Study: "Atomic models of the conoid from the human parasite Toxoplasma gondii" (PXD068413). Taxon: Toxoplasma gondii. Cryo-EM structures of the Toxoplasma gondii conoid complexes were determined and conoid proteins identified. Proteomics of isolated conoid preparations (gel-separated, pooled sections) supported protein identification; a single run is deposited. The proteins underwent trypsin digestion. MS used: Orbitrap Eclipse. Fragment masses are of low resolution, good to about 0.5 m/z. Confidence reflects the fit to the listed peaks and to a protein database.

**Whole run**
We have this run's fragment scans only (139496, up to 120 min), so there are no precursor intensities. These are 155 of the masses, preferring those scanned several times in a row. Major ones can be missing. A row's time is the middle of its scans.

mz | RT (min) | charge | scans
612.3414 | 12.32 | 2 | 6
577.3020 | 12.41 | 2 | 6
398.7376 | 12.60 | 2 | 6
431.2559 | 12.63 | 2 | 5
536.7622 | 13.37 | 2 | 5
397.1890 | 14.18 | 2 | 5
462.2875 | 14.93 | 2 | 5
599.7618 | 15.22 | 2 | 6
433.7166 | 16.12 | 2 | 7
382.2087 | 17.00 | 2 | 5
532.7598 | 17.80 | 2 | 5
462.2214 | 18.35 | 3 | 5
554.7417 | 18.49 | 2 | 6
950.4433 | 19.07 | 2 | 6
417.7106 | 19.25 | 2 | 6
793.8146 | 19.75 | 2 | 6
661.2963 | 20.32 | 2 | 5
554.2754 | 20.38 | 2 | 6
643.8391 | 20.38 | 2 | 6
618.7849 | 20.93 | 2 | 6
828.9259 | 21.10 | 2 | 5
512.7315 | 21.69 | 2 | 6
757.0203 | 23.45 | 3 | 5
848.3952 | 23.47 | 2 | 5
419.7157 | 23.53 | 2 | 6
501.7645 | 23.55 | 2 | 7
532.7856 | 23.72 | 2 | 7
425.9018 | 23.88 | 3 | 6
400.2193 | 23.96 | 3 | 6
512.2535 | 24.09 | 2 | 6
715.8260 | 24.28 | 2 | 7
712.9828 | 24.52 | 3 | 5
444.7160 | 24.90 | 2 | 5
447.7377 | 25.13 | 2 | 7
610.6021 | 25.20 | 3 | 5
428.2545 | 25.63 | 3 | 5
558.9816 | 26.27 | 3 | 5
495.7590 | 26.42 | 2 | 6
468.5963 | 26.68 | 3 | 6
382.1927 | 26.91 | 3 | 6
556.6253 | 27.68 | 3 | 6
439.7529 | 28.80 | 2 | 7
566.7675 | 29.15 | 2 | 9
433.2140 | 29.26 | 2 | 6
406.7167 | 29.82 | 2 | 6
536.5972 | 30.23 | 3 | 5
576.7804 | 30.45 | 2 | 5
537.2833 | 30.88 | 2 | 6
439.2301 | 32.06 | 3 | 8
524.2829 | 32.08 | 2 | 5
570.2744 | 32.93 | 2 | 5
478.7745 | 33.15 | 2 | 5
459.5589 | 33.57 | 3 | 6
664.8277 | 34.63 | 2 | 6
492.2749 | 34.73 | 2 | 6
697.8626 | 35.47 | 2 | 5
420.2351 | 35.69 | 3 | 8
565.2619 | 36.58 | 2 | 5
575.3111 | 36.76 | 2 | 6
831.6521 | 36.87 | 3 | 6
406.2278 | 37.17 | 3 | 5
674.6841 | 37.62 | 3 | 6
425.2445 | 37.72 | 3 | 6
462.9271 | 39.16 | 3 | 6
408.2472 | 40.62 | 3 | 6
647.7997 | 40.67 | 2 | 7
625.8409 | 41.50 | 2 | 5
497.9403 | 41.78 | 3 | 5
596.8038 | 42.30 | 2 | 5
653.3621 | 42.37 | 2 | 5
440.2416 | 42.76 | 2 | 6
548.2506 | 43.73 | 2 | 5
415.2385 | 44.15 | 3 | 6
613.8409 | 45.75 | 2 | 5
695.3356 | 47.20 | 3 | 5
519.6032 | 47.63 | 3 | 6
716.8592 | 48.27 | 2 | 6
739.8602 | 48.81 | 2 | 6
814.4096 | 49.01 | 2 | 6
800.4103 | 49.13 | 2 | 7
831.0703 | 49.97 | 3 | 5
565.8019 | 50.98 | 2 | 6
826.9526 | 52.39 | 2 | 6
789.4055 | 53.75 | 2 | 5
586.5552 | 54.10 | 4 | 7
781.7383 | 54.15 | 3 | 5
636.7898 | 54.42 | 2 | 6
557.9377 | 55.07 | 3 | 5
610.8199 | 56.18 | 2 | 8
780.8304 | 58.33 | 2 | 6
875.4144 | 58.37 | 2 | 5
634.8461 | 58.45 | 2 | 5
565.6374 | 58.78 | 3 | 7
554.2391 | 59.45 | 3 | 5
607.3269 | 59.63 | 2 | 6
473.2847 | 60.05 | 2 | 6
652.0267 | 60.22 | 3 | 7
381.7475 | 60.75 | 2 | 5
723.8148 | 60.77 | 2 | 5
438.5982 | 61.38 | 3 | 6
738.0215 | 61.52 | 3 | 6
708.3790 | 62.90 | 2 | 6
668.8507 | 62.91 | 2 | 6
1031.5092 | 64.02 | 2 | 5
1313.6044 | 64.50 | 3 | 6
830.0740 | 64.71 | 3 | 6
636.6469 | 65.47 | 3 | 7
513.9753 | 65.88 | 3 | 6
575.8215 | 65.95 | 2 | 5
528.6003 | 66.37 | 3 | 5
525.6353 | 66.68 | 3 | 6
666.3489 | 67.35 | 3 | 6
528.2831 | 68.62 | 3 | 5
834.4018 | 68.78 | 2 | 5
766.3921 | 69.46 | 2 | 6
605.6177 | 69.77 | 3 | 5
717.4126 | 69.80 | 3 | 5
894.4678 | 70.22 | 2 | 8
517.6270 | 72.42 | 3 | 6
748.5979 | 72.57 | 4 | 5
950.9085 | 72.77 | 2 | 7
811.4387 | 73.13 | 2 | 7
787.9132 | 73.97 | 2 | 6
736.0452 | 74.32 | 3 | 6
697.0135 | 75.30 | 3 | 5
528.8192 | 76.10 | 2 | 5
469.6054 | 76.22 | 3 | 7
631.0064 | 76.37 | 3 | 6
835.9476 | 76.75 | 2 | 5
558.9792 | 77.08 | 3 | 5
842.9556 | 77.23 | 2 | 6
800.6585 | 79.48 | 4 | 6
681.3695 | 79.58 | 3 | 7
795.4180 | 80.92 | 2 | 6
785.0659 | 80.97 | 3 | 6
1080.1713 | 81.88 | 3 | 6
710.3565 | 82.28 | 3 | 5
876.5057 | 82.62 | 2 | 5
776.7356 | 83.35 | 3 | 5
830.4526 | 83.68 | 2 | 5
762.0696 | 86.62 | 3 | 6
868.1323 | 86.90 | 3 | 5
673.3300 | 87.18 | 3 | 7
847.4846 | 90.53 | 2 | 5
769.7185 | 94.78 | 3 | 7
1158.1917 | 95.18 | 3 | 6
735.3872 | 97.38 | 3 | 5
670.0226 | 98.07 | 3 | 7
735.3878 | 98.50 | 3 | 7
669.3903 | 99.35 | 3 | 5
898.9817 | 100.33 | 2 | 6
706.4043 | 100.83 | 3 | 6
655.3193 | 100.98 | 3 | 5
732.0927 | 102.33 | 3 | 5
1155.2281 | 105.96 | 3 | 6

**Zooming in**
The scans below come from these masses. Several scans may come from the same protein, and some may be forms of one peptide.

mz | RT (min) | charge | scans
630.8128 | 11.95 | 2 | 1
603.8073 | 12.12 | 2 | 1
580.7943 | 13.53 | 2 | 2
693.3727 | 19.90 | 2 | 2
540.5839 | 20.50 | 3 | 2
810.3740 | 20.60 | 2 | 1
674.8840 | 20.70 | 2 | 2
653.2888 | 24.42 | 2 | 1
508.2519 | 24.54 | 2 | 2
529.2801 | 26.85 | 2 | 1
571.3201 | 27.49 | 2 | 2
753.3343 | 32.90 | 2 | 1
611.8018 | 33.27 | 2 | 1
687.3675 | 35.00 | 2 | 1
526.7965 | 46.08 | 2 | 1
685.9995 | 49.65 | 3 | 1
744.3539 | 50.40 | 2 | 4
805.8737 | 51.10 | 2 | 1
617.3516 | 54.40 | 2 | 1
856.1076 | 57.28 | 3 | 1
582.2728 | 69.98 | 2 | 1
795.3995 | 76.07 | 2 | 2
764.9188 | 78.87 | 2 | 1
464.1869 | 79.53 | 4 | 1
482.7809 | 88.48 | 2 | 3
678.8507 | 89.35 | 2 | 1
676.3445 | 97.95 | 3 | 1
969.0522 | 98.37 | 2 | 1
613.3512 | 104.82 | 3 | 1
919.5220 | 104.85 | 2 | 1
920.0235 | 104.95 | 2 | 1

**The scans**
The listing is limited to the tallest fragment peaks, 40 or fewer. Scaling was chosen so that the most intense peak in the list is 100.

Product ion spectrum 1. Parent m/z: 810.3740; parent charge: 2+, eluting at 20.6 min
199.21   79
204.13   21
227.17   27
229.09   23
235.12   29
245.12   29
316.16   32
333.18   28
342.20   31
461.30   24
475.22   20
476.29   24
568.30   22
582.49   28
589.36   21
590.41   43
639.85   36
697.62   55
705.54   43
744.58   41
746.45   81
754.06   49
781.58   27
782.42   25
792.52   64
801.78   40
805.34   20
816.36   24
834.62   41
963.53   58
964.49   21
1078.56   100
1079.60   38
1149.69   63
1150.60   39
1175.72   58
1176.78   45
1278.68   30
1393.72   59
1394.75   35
Possible sequences:
1. LLDEADEEDEKTGR - 0.99
Assignments:
a2	199.21
b2	227.17
y3	333.18
b3	342.20
y4	461.30
y5	590.41
y11^2	639.85
y12^2	697.62
y6	705.54
y13^2	754.06
precursor-18^2	801.78
y7	834.62
y8	963.53
y8 isotope	964.49
y9	1078.56
y9 isotope	1079.60
y10	1149.69
y10 isotope	1150.60
y11	1278.68
y12	1393.72
y12 isotope	1394.75

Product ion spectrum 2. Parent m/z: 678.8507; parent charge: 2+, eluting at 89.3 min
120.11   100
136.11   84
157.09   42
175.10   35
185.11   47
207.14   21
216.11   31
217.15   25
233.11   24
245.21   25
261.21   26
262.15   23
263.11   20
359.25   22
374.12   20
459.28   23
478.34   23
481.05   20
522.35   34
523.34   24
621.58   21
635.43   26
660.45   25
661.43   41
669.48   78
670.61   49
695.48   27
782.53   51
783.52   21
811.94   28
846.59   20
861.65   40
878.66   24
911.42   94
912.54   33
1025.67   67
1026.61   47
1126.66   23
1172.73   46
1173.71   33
Possible sequences:
1. SPFNELFYLAR - 0.99
Assignments:
imm(F)	120.11
imm(Y)	136.11
a2	157.09
y1	175.10
b2	185.11
y3	359.25
y4	522.35
y10^2	635.43
a6	660.45
y5	669.48
y6	782.53
y6 isotope	783.52
y7	911.42
y7 isotope	912.54
y8	1025.67
y8 isotope	1026.61
y9	1172.73
y9 isotope	1173.71

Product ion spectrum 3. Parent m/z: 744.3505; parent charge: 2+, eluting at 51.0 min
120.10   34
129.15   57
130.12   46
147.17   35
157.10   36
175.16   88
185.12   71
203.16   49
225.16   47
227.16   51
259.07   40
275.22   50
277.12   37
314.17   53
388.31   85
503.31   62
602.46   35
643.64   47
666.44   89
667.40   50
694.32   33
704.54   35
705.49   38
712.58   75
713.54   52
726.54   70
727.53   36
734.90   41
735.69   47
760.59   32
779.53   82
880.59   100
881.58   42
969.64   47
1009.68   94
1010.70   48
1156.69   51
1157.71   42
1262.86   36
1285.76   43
Possible sequences:
1. TTEM[+15.9949]ETLYDLGAK - 0.99
Assignments:
y1-18	129.15
y1	147.17
a2	175.16
b2-18	185.12
b2	203.16
y3	275.22
b3-18	314.17
y4	388.31
y5	503.31
y11^2	643.64
y6	666.44
y6 isotope	667.40
precursor-18^2	735.69
y7	779.53
y8	880.59
y8 isotope	881.58
y9	1009.68
y9 isotope	1010.70
y10	1156.69
y10 isotope	1157.71
y11	1285.76

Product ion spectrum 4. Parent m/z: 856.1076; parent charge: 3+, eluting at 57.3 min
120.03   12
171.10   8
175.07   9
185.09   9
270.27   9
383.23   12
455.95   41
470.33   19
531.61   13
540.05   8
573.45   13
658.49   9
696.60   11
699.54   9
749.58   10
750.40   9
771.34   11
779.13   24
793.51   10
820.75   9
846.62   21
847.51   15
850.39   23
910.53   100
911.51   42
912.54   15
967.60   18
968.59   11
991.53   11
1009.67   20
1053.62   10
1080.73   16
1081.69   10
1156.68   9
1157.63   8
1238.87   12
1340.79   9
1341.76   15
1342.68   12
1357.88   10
Possible sequences: unidentified

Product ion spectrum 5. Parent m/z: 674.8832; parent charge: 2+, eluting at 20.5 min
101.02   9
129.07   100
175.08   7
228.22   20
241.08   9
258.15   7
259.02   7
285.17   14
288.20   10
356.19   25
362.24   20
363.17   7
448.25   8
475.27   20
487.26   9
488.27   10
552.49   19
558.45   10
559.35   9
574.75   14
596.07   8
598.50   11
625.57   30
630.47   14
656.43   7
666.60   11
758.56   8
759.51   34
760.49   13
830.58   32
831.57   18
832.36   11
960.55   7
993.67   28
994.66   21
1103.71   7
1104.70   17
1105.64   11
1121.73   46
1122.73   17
Possible sequences:
1. VKQYAANVLSQK - 0.99
Assignments:
y1-18	129.07
b2	228.22
y2-17	258.15
b3	356.19
y3	362.24
y3 isotope	363.17
y4	475.27
y10-18^2	552.49
y11^2	625.57
b7-17	758.56
y7	759.51
y7 isotope	760.49
y8	830.58
y8 isotope	831.57
y9	993.67
y9 isotope	994.66
y10-18	1103.71
y10-17	1104.70
y10-17 isotope	1105.64
y10	1121.73
y10 isotope	1122.73

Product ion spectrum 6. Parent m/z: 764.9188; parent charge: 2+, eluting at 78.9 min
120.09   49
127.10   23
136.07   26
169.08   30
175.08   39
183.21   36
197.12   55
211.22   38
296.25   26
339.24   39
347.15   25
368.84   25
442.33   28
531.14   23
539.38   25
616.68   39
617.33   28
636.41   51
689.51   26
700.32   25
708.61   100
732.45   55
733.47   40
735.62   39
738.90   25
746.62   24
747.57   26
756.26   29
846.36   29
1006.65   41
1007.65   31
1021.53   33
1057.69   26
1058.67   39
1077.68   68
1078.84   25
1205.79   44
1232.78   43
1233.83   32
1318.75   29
Possible sequences:
1. IPLQAC[+57.0215]NPFLLSR - 0.99
Assignments:
imm(F)	120.09
y1	175.08
a2	183.21
b2	211.22
a3	296.25
y9^2	539.38
y5-18	617.33
y12^2	708.61
y6	732.45
precursor-18^2	756.26
y7	846.36
y8	1006.65
y8 isotope	1007.65
y9	1077.68
y9 isotope	1078.84
y10	1205.79
y11	1318.75

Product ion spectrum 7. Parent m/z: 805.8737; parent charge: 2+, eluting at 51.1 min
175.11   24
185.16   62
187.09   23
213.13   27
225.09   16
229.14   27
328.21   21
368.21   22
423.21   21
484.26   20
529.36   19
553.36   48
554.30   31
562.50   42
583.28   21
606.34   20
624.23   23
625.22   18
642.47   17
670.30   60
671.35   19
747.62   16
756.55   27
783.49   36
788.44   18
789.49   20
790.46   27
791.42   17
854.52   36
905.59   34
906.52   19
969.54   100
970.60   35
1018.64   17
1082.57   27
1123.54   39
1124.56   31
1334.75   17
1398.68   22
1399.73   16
Possible sequences:
1. VLDSNIDALSC[+57.0215]M[+15.9949]EK - 0.99
Assignments:
a2	185.16
b2	213.13
b3	328.21
y3	423.21
b5	529.36
y4	583.28
b6 or y11^2	642.47
y5	670.30
y5 isotope	671.35
y13-18^2	747.62
y13^2	756.55
y6	783.49
y7	854.52
y8	969.54
y8 isotope	970.60
y9	1082.57
y12	1398.68
y12 isotope	1399.73

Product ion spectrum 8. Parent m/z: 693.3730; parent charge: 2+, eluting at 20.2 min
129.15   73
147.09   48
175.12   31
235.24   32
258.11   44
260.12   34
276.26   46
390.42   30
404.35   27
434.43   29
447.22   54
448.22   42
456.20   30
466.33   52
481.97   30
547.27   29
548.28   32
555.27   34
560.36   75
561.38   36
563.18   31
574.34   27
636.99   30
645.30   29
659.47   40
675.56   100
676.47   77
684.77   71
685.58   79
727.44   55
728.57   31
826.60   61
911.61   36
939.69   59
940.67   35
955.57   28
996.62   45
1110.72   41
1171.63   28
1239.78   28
Possible sequences:
1. IREAQEVLGNEK - 0.99
Assignments:
y1-18	129.15
y1	147.09
y2	276.26
y3	390.42
y4	447.22
y5	560.36
y5 isotope	561.38
y11^2	636.99
y6	659.47
precursor-18^2	684.77
b6	727.44
b6 isotope	728.57
b7	826.60
b8	939.69
b8 isotope	940.67
b9	996.62
b10	1110.72
b11	1239.78

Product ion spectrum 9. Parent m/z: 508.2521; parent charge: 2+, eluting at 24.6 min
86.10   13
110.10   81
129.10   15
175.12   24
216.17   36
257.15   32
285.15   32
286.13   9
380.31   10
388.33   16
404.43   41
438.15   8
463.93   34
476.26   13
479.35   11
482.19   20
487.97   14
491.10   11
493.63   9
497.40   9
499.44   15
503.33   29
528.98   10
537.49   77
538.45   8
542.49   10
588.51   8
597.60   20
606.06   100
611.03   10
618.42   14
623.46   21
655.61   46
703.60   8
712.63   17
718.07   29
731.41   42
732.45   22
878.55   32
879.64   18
Possible sequences:
1. HFLDDVNR - 0.95
Assignments:
imm(L/I)	86.10
y1	175.12
a2	257.15
b2	285.15
b3-18	380.31
y3	388.33
precursor-18^2	499.44
y4	503.33
y5	618.42
y6	731.41
y6 isotope	732.45
y7	878.55
y7 isotope	879.64

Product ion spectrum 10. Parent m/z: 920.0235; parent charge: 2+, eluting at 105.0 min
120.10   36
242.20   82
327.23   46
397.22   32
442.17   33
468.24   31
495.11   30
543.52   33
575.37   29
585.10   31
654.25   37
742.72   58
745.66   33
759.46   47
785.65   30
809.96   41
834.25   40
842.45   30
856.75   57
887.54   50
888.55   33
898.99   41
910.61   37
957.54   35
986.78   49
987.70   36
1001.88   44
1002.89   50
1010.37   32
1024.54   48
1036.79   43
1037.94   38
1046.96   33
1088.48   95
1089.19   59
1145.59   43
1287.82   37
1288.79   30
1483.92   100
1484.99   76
Possible sequences:
1. ALGLPVSDVVQAISIAER picked at isotope +1 - 0.90
Assignments:
b3	242.20
y10^2	543.52
y5	575.37
y14^2	742.72
y7	759.46
y8	887.54
y8 isotope	888.55
precursor-18^2	910.61
y9	986.78
y9 isotope	987.70
y12	1287.82
y12 isotope	1288.79
y14	1483.92
y14 isotope	1484.99

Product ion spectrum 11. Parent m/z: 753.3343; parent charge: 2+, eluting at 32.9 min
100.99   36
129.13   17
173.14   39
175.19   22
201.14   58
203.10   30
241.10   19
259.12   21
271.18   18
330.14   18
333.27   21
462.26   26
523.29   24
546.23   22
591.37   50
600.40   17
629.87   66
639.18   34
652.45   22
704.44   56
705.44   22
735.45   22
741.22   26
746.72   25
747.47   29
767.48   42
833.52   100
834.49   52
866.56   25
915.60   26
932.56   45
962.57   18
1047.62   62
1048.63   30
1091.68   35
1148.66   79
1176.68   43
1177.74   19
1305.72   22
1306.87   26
Possible sequences:
1. AEEEDVELEESAR - 0.99
Assignments:
a2	173.14
y1	175.19
b2	201.14
b3	330.14
y3	333.27
y4	462.26
a5	546.23
y5	591.37
y6	704.44
y6 isotope	705.44
y7	833.52
y7 isotope	834.49
b8 or y8-17	915.60
y8	932.56
y9	1047.62
y9 isotope	1048.63
y10	1176.68
y10 isotope	1177.74
y11	1305.72

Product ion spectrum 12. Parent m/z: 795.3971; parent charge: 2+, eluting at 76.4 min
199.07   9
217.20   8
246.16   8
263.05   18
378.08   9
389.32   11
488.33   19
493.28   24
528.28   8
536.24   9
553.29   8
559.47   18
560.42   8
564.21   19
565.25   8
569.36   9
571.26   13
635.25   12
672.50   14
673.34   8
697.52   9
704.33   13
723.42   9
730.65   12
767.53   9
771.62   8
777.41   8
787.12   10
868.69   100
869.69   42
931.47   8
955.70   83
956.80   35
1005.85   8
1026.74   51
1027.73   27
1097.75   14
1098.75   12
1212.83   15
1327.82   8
Possible sequences:
1. M[+15.9949]DDDAASPVLAVITR - 0.99
Assignments:
b2-17	246.16
b2	263.05
b3	378.08
y3	389.32
y4	488.33
b4	493.28
a5	536.24
y5	559.47
y5 isotope	560.42
b5	564.21
b5 isotope	565.25
b6	635.25
y6	672.50
b7-18	704.33
y7	771.62
y8	868.69
y8 isotope	869.69
y9	955.70
y9 isotope	956.80
y10	1026.74
y10 isotope	1027.73
y11	1097.75
y11 isotope	1098.75
y12	1212.83
y13	1327.82

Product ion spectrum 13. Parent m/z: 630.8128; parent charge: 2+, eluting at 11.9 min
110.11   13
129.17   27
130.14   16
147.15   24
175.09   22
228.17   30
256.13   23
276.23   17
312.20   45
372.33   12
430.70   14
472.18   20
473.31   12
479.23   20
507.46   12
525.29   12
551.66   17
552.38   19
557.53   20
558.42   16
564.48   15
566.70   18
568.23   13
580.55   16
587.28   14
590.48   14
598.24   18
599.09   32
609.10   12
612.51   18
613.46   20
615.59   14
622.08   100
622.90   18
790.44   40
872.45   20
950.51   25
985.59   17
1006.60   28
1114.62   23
Possible sequences:
1. SAGADRQEGLEK - 0.90
Assignments:
y1-18	129.17
y1	147.15
y2	276.23
y3-17	372.33
y11^2	587.28
precursor-18^2	622.08
b9	872.45
b10	985.59
b11	1114.62

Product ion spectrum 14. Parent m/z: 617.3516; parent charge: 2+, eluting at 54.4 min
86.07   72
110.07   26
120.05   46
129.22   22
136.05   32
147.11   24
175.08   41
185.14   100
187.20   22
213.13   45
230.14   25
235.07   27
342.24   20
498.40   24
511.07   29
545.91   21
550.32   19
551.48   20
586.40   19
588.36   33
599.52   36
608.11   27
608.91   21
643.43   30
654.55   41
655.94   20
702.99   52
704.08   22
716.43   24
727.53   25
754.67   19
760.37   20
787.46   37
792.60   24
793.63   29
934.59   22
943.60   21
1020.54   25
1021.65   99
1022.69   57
Possible sequences:
1. LVSFAQTALQR - 0.98
Assignments:
imm(F)	120.05
y1	175.08
a2	185.14
b2	213.13
y5	588.36
y6	716.43
y7	787.46
y8	934.59
y9	1021.65
y9 isotope	1022.69

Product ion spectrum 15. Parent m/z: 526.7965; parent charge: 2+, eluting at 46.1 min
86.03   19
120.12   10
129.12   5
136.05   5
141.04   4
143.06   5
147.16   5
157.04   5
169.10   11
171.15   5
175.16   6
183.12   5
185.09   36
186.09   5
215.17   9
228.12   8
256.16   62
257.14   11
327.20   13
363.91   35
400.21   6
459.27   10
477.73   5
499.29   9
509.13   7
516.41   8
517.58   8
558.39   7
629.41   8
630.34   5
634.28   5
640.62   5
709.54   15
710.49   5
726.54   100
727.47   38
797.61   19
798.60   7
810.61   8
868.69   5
Possible sequences:
1. [+42.0106]-AAAAPAVGGGIR - 0.99
Assignments:
y1	175.16
b2	185.09
a3	228.12
b3	256.16
b4	327.20
y8^2	363.91
y5	459.27
y6	558.39
y7	629.41
y8	726.54
y8 isotope	727.47
y9	797.61
y9 isotope	798.60

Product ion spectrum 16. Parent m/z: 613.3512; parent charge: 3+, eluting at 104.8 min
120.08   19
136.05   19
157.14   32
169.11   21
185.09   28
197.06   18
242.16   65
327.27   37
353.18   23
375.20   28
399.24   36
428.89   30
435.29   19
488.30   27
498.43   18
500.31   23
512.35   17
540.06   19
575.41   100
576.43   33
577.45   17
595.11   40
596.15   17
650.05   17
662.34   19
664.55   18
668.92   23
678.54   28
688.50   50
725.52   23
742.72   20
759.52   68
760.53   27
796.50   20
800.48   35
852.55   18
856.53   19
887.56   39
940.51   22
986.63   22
Possible sequences:
1. ALGLPVSDVVQAISIAER - 0.99
Assignments:
y1-18 or a2	157.14
b2	185.09
b3	242.16
a4	327.27
y3	375.20
y4	488.30
y5	575.41
y5 isotope	576.43
y6	688.50
a8	725.52
y14^2	742.72
y7	759.52
y7 isotope	760.53
b9	852.55
y8	887.56
y9	986.63

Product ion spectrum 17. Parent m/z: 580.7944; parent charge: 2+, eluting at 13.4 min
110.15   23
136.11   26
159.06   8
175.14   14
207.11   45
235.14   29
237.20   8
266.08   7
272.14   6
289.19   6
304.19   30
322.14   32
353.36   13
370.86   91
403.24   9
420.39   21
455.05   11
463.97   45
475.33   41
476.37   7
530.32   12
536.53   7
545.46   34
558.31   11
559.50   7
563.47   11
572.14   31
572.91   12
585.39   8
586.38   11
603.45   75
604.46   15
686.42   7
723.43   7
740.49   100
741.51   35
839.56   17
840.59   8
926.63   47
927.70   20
Possible sequences:
1. AYSVHQSVNR - 0.99
Assignments:
imm(H)	110.15
imm(Y)	136.11
y1	175.14
a2	207.11
b2	235.14
y2-17	272.14
y2	289.19
b3-18	304.19
b3	322.14
y6^2	370.86
b4-18	403.24
y7^2	420.39
y8-18^2	455.05
y8^2	463.97
y4	475.33
y4 isotope	476.37
a5	530.32
y9-18^2	536.53
y9^2	545.46
b5	558.31
precursor-18^2	572.14
y5-18	585.39
y5-17	586.38
y5	603.45
y5 isotope	604.46
b6	686.42
y6-17	723.43
y6	740.49
y6 isotope	741.51
y7	839.56
y7 isotope	840.59
y8	926.63
y8 isotope	927.70

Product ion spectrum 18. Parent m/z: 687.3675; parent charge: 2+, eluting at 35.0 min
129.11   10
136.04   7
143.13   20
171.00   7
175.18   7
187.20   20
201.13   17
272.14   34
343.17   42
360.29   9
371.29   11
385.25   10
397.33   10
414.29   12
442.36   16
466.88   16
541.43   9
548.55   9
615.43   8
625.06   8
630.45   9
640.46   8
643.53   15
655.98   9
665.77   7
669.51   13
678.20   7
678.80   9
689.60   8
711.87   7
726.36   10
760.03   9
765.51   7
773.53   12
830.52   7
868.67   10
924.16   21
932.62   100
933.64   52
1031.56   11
Possible sequences:
1. AAEAVPSTVSSVAGK - 0.90
Assignments:
y1-18	129.11
b2	143.13
y2-17	187.20
b3	272.14
b4	343.17
a5	414.29
b5	442.36
y10^2	466.88
y7-17	630.45
y10	932.62
y10 isotope	933.64
y11	1031.56

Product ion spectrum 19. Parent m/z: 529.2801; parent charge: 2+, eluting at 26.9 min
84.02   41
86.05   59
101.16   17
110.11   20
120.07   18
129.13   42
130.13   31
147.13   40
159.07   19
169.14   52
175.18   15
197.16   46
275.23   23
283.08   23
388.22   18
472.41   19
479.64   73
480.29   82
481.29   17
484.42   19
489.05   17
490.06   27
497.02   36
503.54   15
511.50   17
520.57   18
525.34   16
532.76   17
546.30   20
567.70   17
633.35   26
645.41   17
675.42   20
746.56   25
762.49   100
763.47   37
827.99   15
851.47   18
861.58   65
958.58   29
Possible sequences:
1. VPVSEEELR - 0.95
Assignments:
imm(L/I)	86.05
a2	169.14
y1	175.18
b2	197.16
y8^2	479.64
precursor-18^2	520.57
y4	546.30
y5	675.42
y6	762.49
y6 isotope	763.47
y7	861.58
y8	958.58

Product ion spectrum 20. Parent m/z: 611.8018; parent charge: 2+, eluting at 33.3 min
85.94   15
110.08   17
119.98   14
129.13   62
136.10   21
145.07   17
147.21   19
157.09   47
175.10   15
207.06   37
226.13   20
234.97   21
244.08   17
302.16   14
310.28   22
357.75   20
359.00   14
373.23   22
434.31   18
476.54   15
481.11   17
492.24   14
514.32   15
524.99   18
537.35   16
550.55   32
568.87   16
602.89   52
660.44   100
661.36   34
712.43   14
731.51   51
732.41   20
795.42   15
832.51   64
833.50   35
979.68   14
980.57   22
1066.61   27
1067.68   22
Possible sequences:
1. GVSFTAPETGEK - 0.99
Assignments:
a2	129.13
y1	147.21
b2	157.09
b3-18	226.13
b3	244.08
b4-18	373.23
y4	434.31
b5	492.24
y10-18^2	524.99
precursor-18^2	602.89
y6	660.44
y6 isotope	661.36
y7	731.51
y7 isotope	732.41
y8	832.51
y8 isotope	833.50
y9	979.68
y10	1066.61
y10 isotope	1067.68

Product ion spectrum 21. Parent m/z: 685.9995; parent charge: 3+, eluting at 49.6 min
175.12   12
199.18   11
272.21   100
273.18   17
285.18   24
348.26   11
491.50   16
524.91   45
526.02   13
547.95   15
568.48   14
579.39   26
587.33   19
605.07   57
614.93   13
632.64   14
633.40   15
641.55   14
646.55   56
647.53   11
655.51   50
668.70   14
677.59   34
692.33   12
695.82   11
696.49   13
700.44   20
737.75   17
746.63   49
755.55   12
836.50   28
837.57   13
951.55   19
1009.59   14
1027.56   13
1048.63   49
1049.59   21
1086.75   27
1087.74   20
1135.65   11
Possible sequences:
1. EDEVARPTEVTELEADPR - 0.90
Assignments:
y1	175.12
y2	272.21
y5	587.33
y16^3	605.07
y6 or b6	700.44
b9-18	1009.59
b9	1027.56

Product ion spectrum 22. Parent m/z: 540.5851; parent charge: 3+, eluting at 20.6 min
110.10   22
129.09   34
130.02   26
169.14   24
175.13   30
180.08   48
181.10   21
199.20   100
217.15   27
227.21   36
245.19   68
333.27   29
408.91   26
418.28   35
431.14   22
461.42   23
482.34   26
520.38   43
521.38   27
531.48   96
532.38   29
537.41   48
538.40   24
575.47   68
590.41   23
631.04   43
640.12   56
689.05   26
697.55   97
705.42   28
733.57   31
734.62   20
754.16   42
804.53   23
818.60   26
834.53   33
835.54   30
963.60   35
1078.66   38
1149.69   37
The same neutral mass as scan 1, in a different charge state and at about the same time. Shared peaks include that scan's y6, y7, y8, y9, y10, y11^2, y12^2 and y13^2.
Possible sequences:
1. LLDEADEEDEKTGR - 0.99
Assignments:
y1	175.13
a2	199.20
b2	227.21
y3	333.27
y7-18^2	408.91
y4	461.42
y8^2	482.34
y10^2	575.47
y5	590.41
y11^2	640.12
y12^2	697.55
y6	705.42
y13^2	754.16
y7	834.53
y8	963.60
y9	1078.66
y10	1149.69

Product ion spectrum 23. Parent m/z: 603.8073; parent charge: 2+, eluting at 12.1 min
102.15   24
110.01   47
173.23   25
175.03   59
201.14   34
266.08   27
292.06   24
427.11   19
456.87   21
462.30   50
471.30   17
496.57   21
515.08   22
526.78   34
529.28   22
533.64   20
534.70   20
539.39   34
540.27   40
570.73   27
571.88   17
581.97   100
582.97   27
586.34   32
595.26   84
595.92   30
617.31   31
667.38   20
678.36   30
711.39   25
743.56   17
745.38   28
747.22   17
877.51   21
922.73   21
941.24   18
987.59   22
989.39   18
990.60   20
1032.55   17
Possible sequences:
1. TVRGDTDTVSR - 0.90
Assignments:
a2	173.23
y1	175.03
b2	201.14
y4	462.30
b5	529.28
precursor-18^2	595.26
y6	678.36
b7	745.38
y9-17	989.39
b10	1032.55

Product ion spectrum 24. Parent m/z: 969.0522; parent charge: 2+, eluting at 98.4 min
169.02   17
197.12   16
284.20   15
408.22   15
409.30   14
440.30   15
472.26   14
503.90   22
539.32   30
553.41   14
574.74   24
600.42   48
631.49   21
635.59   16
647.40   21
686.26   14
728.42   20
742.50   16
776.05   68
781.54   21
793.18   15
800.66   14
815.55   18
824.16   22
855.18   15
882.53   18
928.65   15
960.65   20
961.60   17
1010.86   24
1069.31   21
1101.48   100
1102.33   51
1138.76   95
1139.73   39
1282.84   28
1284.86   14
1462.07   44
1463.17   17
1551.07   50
Possible sequences:
1. TSLSSPLLPLLSGAPGADLK - 0.90
Assignments:
b3-18	284.20
y6	600.42
y8	728.42
b8-18	781.54
y9	815.55
y10	928.65
y12	1138.76
y12 isotope	1139.73
y15	1462.07
y15 isotope	1463.17

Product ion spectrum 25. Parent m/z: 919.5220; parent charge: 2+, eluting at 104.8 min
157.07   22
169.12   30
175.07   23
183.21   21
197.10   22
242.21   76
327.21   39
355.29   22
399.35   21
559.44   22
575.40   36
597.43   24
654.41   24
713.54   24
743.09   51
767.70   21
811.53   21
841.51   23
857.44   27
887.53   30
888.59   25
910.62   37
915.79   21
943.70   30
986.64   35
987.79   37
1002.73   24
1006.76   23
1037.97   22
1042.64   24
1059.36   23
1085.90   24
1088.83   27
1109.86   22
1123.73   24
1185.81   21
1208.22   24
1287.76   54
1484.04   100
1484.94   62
The same neutral mass as scan 16, at another charge and at about the same time. Recurring here: that scan's b3, y5, y8 and y9.
Possible sequences:
1. ALGLPVSDVVQAISIAER - 0.90
Assignments:
y1-18 or a2	157.07
y1	175.07
b3	242.21
a4	327.21
b4	355.29
y5	575.40
y8	887.53
precursor-18^2	910.62
y9	986.64
y12	1287.76
y14	1484.04
y14 isotope	1484.94

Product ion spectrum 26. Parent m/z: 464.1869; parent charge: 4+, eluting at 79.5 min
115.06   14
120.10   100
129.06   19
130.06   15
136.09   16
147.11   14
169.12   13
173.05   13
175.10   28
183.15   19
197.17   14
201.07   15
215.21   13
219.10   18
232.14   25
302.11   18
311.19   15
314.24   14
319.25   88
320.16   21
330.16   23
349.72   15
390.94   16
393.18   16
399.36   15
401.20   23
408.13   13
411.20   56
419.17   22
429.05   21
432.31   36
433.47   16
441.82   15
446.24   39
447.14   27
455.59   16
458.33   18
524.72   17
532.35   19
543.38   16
Possible sequences: no peptide assigned

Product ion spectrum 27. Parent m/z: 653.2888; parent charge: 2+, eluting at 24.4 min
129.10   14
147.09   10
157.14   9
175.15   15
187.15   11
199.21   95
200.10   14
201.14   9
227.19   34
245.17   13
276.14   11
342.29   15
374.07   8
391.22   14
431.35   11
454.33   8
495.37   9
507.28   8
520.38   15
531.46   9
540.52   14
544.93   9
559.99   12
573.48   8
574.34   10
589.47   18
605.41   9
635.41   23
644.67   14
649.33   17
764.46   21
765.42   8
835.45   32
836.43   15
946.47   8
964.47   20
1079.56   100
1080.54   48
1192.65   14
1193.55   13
Compared with scan 1, the neutral mass is about 314.17 Da lighter. The peaks in common include that scan's b2 and b3. Moved by the same mass: that scan's y4 to 147.09 (y1 here), y5 to 276.14 (y2 here), y6 to 391.22 (y3 here), y7 to 520.38 (y4 here), y8 to 649.33 (y5 here).
Possible sequences:
1. LLDEADEEDEK - 0.99
Assignments:
y1-18	129.10
y1	147.09
a2	199.21
b2	227.19
y2	276.14
b3	342.29
y3	391.22
y4	520.38
y9-18^2	531.46
y9^2	540.52
precursor-18^2	644.67
y5	649.33
y6	764.46
y6 isotope	765.42
y7	835.45
y7 isotope	836.43
y8-18	946.47
y8	964.47
y9	1079.56
y9 isotope	1080.54
y10	1192.65
y10 isotope	1193.55

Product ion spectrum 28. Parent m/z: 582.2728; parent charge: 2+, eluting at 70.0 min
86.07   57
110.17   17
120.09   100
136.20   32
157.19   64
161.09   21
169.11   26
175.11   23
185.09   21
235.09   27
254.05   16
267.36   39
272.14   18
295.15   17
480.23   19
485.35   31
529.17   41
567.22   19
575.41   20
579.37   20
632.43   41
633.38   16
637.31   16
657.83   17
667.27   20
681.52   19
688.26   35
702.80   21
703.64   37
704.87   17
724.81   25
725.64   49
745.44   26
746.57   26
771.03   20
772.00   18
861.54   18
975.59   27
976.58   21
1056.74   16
Possible sequences:
1. TSDDLFYFR - 0.99
Assignments:
imm(L/I)	86.07
imm(F)	120.09
imm(Y)	136.20
y1-18	157.19
a2	161.09
y1	175.11
y3	485.35
y4	632.43
y4 isotope	633.38
y5	745.44
y7	975.59
y7 isotope	976.58

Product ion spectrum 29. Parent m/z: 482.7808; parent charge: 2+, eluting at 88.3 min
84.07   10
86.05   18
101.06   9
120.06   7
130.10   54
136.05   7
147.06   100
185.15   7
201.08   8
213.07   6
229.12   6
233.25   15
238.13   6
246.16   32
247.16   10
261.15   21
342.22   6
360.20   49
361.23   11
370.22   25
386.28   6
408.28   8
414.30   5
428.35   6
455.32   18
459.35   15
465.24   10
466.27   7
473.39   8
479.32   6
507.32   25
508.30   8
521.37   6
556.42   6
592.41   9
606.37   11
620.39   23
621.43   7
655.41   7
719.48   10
Possible sequences:
1. M[+15.9949]IVFLVVQ - 0.99
Assignments:
imm(L/I)	86.05
y1-17	130.10
y1	147.06
y2-17	229.12
a2	233.25
y2	246.16
b2	261.15
b3-18	342.22
b3	360.20
b3 isotope	361.23
a4	479.32
b4	507.32
b4 isotope	508.30
a5	592.41
b5	620.39
b5 isotope	621.43
b6	719.48

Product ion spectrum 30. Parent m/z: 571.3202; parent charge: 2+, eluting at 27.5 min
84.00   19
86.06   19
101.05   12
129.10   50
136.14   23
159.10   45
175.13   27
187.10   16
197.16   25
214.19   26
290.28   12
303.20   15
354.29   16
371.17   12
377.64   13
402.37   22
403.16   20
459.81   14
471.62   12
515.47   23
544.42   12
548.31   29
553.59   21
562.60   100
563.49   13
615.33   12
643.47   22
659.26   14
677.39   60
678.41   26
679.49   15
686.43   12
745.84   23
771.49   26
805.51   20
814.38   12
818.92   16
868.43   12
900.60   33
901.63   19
Possible sequences:
1. QLEQQLVQR - 0.99
Assignments:
imm(L/I)	86.06
y1	175.13
a2	214.19
y2	303.20
b3-17	354.29
b3	371.17
y3	402.37
y4	515.47
precursor-18^2	562.60
y5	643.47
y6	771.49
y7	900.60
y7 isotope	901.63

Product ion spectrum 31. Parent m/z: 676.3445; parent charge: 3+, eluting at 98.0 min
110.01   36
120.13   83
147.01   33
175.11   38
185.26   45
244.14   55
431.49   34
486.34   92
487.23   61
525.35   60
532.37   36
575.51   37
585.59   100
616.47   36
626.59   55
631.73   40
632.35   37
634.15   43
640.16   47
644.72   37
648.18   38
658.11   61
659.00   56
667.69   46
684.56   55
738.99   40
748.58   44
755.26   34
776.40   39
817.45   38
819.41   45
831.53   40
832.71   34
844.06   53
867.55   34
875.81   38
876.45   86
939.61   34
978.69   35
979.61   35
Possible sequences:
1. M[+15.9949]EDLIFHM[+15.9949]FFVVPLTR - 0.95
Assignments:
imm(H)	110.01
imm(F)	120.13
y1	175.11
y4	486.34
b8^2	525.35
y10^2	631.73
y6	684.56
y7	831.53
b14^2 or y14^2	876.45
y8	978.69

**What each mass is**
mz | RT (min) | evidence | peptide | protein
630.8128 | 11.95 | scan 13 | SAGADRQEGLEK | RuvB-like helicase (A0A125YQV8)
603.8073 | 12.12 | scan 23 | TVRGDTDTVSR | Transmembrane protein (A0A7J6K2Z6)
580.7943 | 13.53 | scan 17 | AYSVHQSVNR | Transmembrane protein (A0A7J6K2Z6)
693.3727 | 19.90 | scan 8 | IREAQEVLGNEK | DnaJ domain-containing protein (A0A125YK57)
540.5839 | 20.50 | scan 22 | LLDEADEEDEKTGR | DnaJ domain-containing protein (A0A125YK57)
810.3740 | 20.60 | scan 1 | LLDEADEEDEKTGR | DnaJ domain-containing protein (A0A125YK57)
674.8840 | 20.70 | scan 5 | VKQYAANVLSQK | Transmembrane protein (A0A7J6K2Z6)
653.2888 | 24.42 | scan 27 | LLDEADEEDEK | DnaJ domain-containing protein (A0A125YK57)
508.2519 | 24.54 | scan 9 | HFLDDVNR | Transmembrane protein (A0A125YY99)
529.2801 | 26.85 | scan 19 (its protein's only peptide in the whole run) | VPVSEEELR | RNA recognition motif-containing protein (S8GUI8) (rests on one peptide)
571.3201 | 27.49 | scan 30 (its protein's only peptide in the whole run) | QLEQQLVQR | Coatomer subunit zeta (A0A125YRD6) (rests on one peptide)
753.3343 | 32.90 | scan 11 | AEEEDVELEESAR | RuvB-like helicase (A0A125YQV8)
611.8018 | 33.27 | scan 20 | GVSFTAPETGEK | Uncharacterized protein (S8ES55)
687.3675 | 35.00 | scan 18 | AAEAVPSTVSSVAGK | Uncharacterized protein (S8ES55)
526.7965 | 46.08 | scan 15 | [+42.0106]-AAAAPAVGGGIR | RuvB-like helicase (A0A125YQV8)
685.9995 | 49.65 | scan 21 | EDEVARPTEVTELEADPR | RRM domain-containing protein (S8F7E5)
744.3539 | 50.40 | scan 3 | TTEM[+15.9949]ETLYDLGAK | RuvB-like helicase (A0A125YQV8)
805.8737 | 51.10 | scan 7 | VLDSNIDALSC[+57.0215]M[+15.9949]EK | DnaJ domain-containing protein (A0A125YK57)
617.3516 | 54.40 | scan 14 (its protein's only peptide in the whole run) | LVSFAQTALQR | Uncharacterized protein (S8F4S4) (rests on one peptide)
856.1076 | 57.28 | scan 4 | unlabelled | -
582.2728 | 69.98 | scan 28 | TSDDLFYFR | RRM domain-containing protein (S8F7E5)
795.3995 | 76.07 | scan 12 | M[+15.9949]DDDAASPVLAVITR | Transmembrane protein (A0A125YY99)
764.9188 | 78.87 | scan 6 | IPLQAC[+57.0215]NPFLLSR | Uncharacterized protein (S8ES55)
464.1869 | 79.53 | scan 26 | unlabelled | -
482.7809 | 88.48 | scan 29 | M[+15.9949]IVFLVVQ | Transmembrane protein (A0A7J6K2Z6)
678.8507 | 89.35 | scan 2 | SPFNELFYLAR | RRM domain-containing protein (S8F7E5)
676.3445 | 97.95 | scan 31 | M[+15.9949]EDLIFHM[+15.9949]FFVVPLTR | DnaJ domain-containing protein (A0A125YK57)
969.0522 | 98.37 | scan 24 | TSLSSPLLPLLSGAPGADLK | Myb family DNA-binding domain-containing protein (S8FBK3)
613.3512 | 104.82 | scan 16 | ALGLPVSDVVQAISIAER | Myb family DNA-binding domain-containing protein (S8FBK3)
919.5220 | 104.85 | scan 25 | ALGLPVSDVVQAISIAER | Myb family DNA-binding domain-containing protein (S8FBK3)
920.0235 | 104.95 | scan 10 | ALGLPVSDVVQAISIAER picked at isotope +1 | Myb family DNA-binding domain-containing protein (S8FBK3)

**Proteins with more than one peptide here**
- Scans 1, 7, 8, 22, 27 and 31: 5 peptides of DnaJ domain-containing protein (TGME49_226068, A0A125YK57). These scans cover residues 1-16, 99-110, 241-254 and 408-421 of its 443 residues.
- Scans 2, 21 and 28: 3 peptides of RRM domain-containing protein (TGME49_259850, S8F7E5). These scans cover residues 397-405 and 470-498 of its 663 residues.
- Scans 3, 11, 13 and 15: 4 peptides of RuvB-like helicase (TGME49_288860, A0A125YQV8). These scans cover residues 2-13, 173-185, 383-395 and 478-489 of its 508 residues.
- Scans 5, 17, 23 and 29: 4 peptides of Transmembrane protein (TGRH88_071140, A0A7J6K2Z6). These scans cover residues 640-649, 822-832, 889-900 and 909-916 of its 916 residues.
- Scans 6, 18 and 20: 3 peptides of Uncharacterized protein (TGME49_309920, S8ES55). These scans cover residues 526-537, 705-717 and 811-825 of its 893 residues.
- Scans 9 and 12: 2 peptides of Transmembrane protein (TGME49_229680, A0A125YY99). These scans cover residues 1-15 and 45-52 of its 160 residues.
- Scans 10, 16, 24 and 25: 2 peptides of Myb family DNA-binding domain-containing protein (TGME49_321450, S8FBK3). These scans cover residues 1943-1960 and 3032-3051 of its 4221 residues.